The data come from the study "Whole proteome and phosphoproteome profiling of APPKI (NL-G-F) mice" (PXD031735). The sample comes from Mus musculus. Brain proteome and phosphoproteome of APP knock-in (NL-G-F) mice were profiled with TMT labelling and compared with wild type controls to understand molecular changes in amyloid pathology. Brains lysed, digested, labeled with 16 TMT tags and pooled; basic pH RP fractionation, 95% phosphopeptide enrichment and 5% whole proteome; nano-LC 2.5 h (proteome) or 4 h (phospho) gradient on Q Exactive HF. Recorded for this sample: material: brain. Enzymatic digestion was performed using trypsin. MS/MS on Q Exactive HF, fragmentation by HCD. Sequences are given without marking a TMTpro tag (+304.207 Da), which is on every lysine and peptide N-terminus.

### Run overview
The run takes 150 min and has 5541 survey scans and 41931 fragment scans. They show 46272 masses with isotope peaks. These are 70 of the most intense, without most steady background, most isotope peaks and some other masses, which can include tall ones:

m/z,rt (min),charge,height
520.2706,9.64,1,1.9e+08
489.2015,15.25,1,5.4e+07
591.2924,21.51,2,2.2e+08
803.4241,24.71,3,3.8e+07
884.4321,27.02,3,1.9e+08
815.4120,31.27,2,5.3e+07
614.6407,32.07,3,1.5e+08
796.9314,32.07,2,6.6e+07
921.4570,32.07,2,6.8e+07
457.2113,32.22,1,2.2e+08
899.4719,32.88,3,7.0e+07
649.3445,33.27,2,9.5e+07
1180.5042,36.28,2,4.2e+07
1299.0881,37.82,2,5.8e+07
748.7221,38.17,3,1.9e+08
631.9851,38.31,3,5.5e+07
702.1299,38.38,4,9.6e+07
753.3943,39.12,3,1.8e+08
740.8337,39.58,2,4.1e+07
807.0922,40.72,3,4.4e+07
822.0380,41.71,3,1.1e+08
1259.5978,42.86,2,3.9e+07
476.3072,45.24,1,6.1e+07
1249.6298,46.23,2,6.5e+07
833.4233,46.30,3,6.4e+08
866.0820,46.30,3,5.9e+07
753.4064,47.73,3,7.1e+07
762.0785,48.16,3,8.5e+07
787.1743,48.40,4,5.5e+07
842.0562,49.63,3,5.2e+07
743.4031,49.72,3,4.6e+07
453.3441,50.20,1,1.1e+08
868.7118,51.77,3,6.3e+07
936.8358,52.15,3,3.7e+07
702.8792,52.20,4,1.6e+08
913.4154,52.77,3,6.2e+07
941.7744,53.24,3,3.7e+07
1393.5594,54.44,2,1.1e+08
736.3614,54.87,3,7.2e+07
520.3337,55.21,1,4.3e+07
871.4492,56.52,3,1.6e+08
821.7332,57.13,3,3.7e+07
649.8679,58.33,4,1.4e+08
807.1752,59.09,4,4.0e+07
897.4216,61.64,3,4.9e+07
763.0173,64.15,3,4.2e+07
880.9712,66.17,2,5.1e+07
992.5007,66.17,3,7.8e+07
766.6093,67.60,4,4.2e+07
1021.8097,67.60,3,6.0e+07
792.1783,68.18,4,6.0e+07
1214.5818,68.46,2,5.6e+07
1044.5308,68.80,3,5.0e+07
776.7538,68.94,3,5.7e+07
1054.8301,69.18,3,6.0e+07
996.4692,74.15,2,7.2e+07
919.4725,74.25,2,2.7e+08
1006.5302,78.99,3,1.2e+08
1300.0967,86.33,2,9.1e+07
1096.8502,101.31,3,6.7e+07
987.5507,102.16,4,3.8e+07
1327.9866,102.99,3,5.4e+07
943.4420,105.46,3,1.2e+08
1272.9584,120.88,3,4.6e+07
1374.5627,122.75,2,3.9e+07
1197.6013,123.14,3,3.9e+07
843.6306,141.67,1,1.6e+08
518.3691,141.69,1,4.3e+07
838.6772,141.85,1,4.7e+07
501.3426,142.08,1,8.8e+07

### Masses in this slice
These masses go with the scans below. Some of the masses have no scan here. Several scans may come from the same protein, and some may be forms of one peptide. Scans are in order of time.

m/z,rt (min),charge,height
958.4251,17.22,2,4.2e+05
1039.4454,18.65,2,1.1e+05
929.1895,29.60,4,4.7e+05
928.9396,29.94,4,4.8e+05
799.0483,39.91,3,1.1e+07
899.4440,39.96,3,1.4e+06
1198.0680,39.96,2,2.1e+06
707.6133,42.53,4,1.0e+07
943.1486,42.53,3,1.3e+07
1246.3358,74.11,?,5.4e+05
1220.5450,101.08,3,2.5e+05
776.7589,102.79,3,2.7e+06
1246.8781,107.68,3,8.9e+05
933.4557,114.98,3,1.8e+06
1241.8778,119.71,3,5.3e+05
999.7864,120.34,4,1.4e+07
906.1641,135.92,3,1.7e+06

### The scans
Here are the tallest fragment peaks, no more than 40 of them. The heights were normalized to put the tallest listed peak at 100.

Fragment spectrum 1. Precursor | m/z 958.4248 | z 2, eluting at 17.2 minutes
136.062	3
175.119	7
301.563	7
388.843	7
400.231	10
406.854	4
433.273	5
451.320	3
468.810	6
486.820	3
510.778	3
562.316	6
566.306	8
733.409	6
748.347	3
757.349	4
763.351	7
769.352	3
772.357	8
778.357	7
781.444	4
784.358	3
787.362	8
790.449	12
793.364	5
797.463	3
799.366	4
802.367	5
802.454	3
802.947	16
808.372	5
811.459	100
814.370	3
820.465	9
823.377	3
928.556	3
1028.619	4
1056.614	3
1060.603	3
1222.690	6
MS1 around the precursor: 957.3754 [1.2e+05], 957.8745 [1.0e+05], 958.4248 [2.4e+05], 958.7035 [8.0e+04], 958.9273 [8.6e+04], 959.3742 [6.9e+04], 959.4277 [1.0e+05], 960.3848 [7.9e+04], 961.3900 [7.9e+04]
Assignment: unidentified

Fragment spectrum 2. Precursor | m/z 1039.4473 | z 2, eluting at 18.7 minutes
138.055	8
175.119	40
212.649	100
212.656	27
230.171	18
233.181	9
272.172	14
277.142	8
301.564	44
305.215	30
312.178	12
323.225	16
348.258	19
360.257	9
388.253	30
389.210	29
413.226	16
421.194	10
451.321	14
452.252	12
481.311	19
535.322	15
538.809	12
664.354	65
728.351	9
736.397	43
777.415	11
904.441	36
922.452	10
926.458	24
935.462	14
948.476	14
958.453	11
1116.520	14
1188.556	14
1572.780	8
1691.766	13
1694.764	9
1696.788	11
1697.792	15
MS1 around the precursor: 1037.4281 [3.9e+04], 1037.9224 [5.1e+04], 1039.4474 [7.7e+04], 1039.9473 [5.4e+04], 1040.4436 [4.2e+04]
Assignment: M(ox)FS(ph)NPDNGSPAM(ox)THR
ID confidence: uncertain
Also possible: M(ox)FSNPDNGS(ph)PAM(ox)THR (outside chance)
Source protein: Anion exchange protein (Slc4a4, E9Q8N8)
Ion assignments for the leading candidate: y1 175.119, y2 312.178, y3 413.226, y6 728.351, b1 452.252, y6-CH4SO 664.354, y9-CH4SO 922.452, b2-CH4SO 535.322, tag ion 305.215

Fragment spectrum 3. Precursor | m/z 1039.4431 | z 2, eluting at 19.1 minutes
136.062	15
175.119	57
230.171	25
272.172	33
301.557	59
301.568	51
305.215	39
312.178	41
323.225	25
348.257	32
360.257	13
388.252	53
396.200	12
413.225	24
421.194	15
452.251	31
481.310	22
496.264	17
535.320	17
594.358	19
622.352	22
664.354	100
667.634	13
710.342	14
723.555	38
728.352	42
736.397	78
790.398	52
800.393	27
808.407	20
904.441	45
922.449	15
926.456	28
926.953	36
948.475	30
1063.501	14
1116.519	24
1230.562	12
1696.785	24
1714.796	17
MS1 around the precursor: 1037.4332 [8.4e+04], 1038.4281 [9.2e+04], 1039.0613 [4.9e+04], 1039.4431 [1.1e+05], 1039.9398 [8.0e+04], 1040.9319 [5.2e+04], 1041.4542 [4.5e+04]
Assignment: M(ox)FSNPDNGS(ph)PAM(ox)THR
ID confidence: probable
Source protein: Anion exchange protein (Slc4a4, E9Q8N8)
Ion assignments: y1 175.119, y2 312.178, y3 413.225, y6 728.352, b1 452.251, b4 800.393, y3-NH3 396.200, y4-CH4SO 496.264, y6-CH4SO 664.354, y6-H2O 710.342, b2-CH4SO 535.320, b3-CH4SO 622.352, b4-CH4SO 736.397, b6-CH4SO 948.475, tag ion 305.215

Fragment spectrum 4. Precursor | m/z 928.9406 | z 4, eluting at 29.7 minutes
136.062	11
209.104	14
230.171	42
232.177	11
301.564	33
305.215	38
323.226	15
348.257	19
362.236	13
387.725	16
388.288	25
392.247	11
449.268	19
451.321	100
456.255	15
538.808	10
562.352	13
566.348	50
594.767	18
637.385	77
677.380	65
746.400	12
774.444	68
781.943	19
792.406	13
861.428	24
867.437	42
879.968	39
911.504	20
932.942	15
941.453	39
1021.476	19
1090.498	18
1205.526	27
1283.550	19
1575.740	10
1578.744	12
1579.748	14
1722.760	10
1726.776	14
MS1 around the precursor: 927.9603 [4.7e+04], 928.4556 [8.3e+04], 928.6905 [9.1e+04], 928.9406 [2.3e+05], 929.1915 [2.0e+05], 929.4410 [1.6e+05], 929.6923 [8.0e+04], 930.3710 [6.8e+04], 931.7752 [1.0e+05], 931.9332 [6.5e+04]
Assignment: GSLDS(ph)DNDDEKDPQHSSNATHHADK
ID confidence: secure
Source protein: Anion exchange protein (Slc4a4, E9Q8N8)
Ion assignments: y1 451.321, y2 566.348, y3 637.385, y4 774.444, y4++ 387.725, y5 911.504, y5++ 456.255, y13++ 867.437, b1 362.236, b2 449.268, b3 562.352, b4 677.380, b5-H3PO4 746.400, b6-H3PO4 861.428, b8-H3PO4 1090.498, b9-H3PO4 1205.526, b12-H3PO4++ 941.453, internal-HA 209.104, internal-DDEK 792.406, tag ion 305.215

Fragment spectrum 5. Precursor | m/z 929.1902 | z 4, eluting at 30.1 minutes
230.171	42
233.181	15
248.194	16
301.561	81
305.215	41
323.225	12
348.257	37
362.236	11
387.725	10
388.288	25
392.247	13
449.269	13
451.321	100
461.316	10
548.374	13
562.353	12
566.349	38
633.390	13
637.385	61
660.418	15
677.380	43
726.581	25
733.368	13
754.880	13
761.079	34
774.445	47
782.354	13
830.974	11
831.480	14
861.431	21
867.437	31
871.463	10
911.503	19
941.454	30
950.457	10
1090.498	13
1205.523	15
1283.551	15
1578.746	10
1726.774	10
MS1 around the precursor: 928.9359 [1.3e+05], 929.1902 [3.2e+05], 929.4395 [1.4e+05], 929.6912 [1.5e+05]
Assignment: GSLDS(ph)DNDDEKDPQHSSNATHHADK isolated at M+1
ID confidence: secure
Source protein: Anion exchange protein (Slc4a4, E9Q8N8)
Ion assignments: y1 451.321, y2 566.349, y3 637.385, y4 774.445, y4++ 387.725, y5 911.503, y11++ 754.880, y13++ 867.437, b1 362.236, b2 449.269, b3 562.353, b4 677.380, b6-H3PO4 861.431, b8-H3PO4 1090.498, b9-H3PO4 1205.523, b12-H3PO4++ 941.454, tag ion 305.215

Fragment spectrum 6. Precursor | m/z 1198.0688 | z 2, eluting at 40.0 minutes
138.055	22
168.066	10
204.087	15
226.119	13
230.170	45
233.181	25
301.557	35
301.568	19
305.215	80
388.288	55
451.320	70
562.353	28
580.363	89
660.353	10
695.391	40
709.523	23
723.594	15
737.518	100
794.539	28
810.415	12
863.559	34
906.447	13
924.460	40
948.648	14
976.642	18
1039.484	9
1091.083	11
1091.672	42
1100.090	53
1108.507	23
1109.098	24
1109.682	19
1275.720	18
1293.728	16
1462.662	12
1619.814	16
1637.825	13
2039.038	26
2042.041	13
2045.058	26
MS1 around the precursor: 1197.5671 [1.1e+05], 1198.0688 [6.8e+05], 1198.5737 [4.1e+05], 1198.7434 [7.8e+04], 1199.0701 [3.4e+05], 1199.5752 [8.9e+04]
Assignment: KGS(ph)LDS(ph)DNDDEK
ID confidence: secure
Source protein: Anion exchange protein (Slc4a4, E9Q8N8)
Ion assignments: y1 451.320, y2 580.363, y3 695.391, y4 810.415, y5 924.460, y6 1039.484, b1 737.518, b2 794.539, y2-H2O 562.353, y5-H2O 906.447, y7-H3PO4 1108.507, b3-H3PO4 863.559, b4-H3PO4 976.642, b5-H3PO4 1091.672, a1 709.523, tag ion 305.215

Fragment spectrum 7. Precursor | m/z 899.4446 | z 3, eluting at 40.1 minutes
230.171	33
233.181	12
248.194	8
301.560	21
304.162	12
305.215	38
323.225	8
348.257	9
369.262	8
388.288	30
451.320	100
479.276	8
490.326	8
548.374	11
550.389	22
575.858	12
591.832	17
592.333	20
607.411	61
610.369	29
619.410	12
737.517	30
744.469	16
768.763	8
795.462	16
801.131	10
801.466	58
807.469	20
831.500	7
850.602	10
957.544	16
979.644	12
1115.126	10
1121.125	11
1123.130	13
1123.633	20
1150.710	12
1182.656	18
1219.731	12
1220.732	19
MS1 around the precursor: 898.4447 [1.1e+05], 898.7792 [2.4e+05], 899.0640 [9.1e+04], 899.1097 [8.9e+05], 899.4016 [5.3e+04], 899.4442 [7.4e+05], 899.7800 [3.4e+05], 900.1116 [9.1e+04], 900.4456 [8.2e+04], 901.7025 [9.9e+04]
Assignment: no peptide assigned

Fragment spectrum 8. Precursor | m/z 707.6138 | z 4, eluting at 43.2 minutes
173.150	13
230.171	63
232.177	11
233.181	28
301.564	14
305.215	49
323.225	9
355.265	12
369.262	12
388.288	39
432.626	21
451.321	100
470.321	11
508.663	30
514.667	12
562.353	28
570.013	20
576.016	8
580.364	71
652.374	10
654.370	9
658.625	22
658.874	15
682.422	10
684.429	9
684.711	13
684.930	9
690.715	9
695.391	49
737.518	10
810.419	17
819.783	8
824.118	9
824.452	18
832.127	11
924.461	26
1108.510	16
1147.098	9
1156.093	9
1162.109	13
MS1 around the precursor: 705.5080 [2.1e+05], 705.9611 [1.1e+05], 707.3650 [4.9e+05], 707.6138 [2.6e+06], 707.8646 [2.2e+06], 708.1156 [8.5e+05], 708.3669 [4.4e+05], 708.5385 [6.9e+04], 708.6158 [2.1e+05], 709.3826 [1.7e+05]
Against scan 6, the neutral mass is about 432.30 Da heavier. Recurring here: scan 6's b1, y1, y2, y3, y4 and y5.
Assignment: KKGS(ph)LDS(ph)DNDDEK
ID confidence: secure
Source protein: Anion exchange protein (Slc4a4, E9Q8N8)
Ion assignments: y1 451.321, y2 580.364, y3 695.391, y4 810.419, y5 924.461, b1 737.518, b1++ 369.262, y2-H2O 562.353, y7-H3PO4 1108.510, tag ion 305.215

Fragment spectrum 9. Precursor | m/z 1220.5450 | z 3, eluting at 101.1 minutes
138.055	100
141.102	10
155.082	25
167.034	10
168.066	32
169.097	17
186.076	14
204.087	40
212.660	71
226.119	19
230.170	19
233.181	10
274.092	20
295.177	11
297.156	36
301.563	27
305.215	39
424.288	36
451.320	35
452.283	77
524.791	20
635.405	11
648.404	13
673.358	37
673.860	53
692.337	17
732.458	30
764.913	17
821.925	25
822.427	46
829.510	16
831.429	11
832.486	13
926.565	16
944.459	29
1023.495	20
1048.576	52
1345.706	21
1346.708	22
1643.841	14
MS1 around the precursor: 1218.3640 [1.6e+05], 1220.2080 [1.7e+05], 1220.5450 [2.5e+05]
Assignment: SQLQALHIGM(ox)DS(ph)SSIGSGPGDAEPDDGFPESR isolated at M+2
ID confidence: outside chance
Also possible: SQLQALHIGM(ox)DSS(ph)SIGSGPGDAEPDDGFPESR isolated at M+2 (outside chance); SQLQALHIGM(ox)DSSSIGS(ph)GPGDAEPDDGFPESR isolated at M+2 (outside chance); SQLQALHIGM(ox)DSSS(ph)IGSGPGDAEPDDGFPESR isolated at M+2 (outside chance)
Source protein: Rho-associated protein kinase 2 (Rock2, P70336), if the peptide is right
Ion assignments for the leading candidate: y6 692.337, b5 832.486, tag ion 305.215

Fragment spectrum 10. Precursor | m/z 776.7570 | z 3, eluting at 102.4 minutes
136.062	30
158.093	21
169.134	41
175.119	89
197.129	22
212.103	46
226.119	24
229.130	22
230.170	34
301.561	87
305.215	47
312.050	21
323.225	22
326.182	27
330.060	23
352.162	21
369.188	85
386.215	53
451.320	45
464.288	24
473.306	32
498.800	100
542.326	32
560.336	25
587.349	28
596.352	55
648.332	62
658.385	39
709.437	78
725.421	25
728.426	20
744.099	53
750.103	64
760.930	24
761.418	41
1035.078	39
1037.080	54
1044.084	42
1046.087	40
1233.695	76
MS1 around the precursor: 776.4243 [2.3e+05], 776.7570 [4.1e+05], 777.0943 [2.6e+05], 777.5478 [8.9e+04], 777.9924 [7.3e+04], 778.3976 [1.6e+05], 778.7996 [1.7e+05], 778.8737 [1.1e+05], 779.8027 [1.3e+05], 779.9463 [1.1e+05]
Assignment: no peptide assigned

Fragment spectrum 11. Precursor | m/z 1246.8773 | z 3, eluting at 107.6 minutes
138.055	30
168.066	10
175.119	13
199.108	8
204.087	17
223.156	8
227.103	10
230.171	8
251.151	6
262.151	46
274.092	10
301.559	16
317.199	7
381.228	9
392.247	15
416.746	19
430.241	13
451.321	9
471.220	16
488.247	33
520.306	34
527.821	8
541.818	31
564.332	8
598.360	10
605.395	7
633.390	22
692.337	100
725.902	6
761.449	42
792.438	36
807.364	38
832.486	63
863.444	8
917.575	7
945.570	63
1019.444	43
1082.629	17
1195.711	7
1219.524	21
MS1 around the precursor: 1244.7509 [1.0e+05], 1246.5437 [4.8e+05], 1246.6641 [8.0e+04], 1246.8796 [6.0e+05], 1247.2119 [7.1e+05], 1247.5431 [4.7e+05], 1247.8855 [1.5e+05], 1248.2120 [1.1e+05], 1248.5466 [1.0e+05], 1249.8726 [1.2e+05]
Assignment: SQLQALHIGM(ox)DS(ph)SSIGS(ph)GPGDAEPDDGFPESR isolated at M+1
ID confidence: outside chance
Also possible: SQLQALHIGM(ox)DSS(ph)SIGS(ph)GPGDAEPDDGFPESR isolated at M+1 (outside chance); SQLQALHIGM(ox)DS(ph)S(ph)SIGSGPGDAEPDDGFPESR isolated at M+1 (outside chance); SQLQALHIGM(ox)DS(ph)SS(ph)IGSGPGDAEPDDGFPESR isolated at M+1 (outside chance)
Source protein: Rho-associated protein kinase 2 (Rock2, P70336), if the peptide is right
Ion assignments for the leading candidate: y1 175.119, y2 262.151, y4 488.247, y6 692.337, y7 807.364, y9 1019.444, y11 1219.524, b1 392.247, b2 520.306, b3 633.390, b4 761.449, b5 832.486, b6 945.570, b7 1082.629, b7++ 541.818, b8 1195.711, b8++ 598.360, y4-NH3 471.220, a3 605.395, a6 917.575, internal-EP-CO 199.108, internal-LH-CO 223.156, internal-EP 227.103, internal-LH 251.151

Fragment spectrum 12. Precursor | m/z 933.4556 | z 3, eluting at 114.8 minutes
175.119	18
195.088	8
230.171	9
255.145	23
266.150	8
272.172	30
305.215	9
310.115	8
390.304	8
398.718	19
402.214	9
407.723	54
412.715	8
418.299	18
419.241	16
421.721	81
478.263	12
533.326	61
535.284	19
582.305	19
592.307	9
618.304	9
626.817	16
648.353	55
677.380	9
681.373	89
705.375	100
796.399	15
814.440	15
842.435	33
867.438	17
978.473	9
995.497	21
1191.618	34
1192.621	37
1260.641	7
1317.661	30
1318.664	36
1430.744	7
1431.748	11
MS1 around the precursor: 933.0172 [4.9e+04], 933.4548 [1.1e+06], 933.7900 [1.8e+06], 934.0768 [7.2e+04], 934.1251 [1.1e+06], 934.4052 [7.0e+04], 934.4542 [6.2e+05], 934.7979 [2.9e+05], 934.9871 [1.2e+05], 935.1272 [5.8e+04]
Assignment: LDDGHLNNSLGS(ph)PVQADVYFPR
ID confidence: probable
Source protein: Galectin-related protein (Lgalsl, Q8VED9)
Ion assignments: y1 175.119, y2 272.172, y3 419.241, y4 582.305, y5 681.373, y6 796.399, y7 867.438, y8 995.497, y10 1191.618, b1 418.299, b2 533.326, b3 648.353, b4 705.375, b5 842.435, b5++ 421.721, b6++ 478.263, b7++ 535.284, b8++ 592.307, y2-NH3 255.145, y3-NH3 402.214, y8-NH3 978.473, y11-H3PO4 1260.641, y12-H3PO4 1317.661, y13-H3PO4 1430.744, b5-H2O++ 412.715, b9-H2O++ 626.817, a1 390.304, a4 677.380, a5 814.440, internal-GH 195.088, internal-DGH 310.115, tag ion 305.215, y10 M+1 1192.621, y12-H3PO4 M+1 1318.664, y13-H3PO4 M+1 1431.748

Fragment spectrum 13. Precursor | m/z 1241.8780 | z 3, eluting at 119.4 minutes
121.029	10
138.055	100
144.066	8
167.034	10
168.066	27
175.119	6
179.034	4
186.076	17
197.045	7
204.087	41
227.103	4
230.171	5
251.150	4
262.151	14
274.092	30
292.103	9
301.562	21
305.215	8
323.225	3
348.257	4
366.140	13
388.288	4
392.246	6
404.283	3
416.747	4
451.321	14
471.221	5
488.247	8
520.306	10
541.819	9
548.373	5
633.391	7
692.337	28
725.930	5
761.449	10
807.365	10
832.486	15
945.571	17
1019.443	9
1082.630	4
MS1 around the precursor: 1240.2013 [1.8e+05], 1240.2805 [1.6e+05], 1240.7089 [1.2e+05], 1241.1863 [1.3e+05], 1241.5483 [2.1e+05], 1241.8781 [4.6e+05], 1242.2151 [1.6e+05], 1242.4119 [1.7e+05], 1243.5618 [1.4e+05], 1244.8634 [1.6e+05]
Assignment: SQLQALHIGMDS(ph)SSIGS(ph)GPGDAEPDDGFPESR isolated at M+2
ID confidence: outside chance
Also possible: SQLQALHIGMDSSS(ph)IGS(ph)GPGDAEPDDGFPESR isolated at M+2 (outside chance); SQLQALHIGMDSS(ph)SIGS(ph)GPGDAEPDDGFPESR isolated at M+2 (outside chance); SQLQALHIGMDS(ph)SS(ph)IGSGPGDAEPDDGFPESR isolated at M+2 (outside chance)
Source protein: Rho-associated protein kinase 2 (Rock2, P70336), if the peptide is right
Ion assignments for the leading candidate: y1 175.119, y2 262.151, y4 488.247, y6 692.337, y7 807.365, y9 1019.443, b1 392.246, b2 520.306, b3 633.391, b4 761.449, b5 832.486, b6 945.571, b7 1082.630, b7++ 541.819, y4-NH3 471.221, tag ion 305.215

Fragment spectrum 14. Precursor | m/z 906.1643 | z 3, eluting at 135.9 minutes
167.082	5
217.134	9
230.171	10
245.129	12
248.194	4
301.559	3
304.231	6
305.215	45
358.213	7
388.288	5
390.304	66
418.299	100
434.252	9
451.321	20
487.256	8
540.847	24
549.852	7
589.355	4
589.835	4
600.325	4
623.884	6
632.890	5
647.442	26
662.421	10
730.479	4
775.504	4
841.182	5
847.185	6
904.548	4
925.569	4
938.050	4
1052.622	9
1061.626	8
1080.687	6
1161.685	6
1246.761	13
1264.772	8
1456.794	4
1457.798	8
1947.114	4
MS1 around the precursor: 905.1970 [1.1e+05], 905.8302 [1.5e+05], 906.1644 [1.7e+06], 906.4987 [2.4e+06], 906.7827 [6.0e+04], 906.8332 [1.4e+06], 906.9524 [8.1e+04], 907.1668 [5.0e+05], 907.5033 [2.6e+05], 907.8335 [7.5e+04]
Assignment: IPFLES(ph)LGLPSPPRT(ph)PVK
ID confidence: probable
Also possible: IPFLESLGLPS(ph)PPRT(ph)PVK (outside chance)
Source protein: Anion exchange protein (Slc4a4, E9Q8N8)
Ion assignments for the leading candidate: y1 451.321, y3 647.442, y7++ 589.835, b1 418.299, b3 662.421, b4 775.504, b5 904.548, y4-H3PO4 730.479, y7-H3PO4 1080.687, y7-H3PO4++ 540.847, y9-H3PO4 1264.772, y9-H3PO4++ 632.890, a1 390.304, internal-PF-CO 217.134, internal-PF 245.129, internal-PFL 358.213, internal-PFLE 487.256, tag ion 305.215

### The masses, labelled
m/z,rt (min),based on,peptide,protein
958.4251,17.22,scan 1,unassigned,-
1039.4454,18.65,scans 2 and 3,M(ox)FSNPDNGS(ph)PAM(ox)THR,Slc4a4
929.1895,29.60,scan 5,GSLDS(ph)DNDDEKDPQHSSNATHHADK isolated at M+1,Slc4a4
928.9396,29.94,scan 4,GSLDS(ph)DNDDEKDPQHSSNATHHADK,Slc4a4
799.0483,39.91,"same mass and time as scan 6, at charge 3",KGS(ph)LDS(ph)DNDDEK,Slc4a4
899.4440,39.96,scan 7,unassigned,-
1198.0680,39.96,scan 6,KGS(ph)LDS(ph)DNDDEK,Slc4a4
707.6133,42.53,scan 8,KKGS(ph)LDS(ph)DNDDEK,Slc4a4
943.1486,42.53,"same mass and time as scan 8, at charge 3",KKGS(ph)LDS(ph)DNDDEK,Slc4a4
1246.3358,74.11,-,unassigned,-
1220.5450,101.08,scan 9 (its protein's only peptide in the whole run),SQLQALHIGM(ox)DS(ph)SSIGSGPGDAEPDDGFPESR isolated at M+2 (only a guess),"Rock2, if the peptide is right (rests on one peptide)"
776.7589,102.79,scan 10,unassigned,-
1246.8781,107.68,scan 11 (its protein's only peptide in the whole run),SQLQALHIGM(ox)DS(ph)SSIGS(ph)GPGDAEPDDGFPESR isolated at M+1 (only a guess),"Rock2, if the peptide is right (rests on one peptide)"
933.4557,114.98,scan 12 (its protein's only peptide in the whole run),LDDGHLNNSLGS(ph)PVQADVYFPR,Lgalsl (rests on one peptide)
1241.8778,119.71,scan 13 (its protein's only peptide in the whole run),SQLQALHIGMDS(ph)SSIGS(ph)GPGDAEPDDGFPESR isolated at M+2 (only a guess),"Rock2, if the peptide is right (rests on one peptide)"
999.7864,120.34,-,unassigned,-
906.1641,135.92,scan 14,IPFLES(ph)LGLPSPPRT(ph)PVK (site uncertain),Slc4a4

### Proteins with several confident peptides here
- Scans 2, 3, 4, 5, 6, 8 and 14: 5 peptides of Anion exchange protein (Slc4a4, E9Q8N8). These scans cover residues 237-251 and 1023-1067 of its 1094 residues.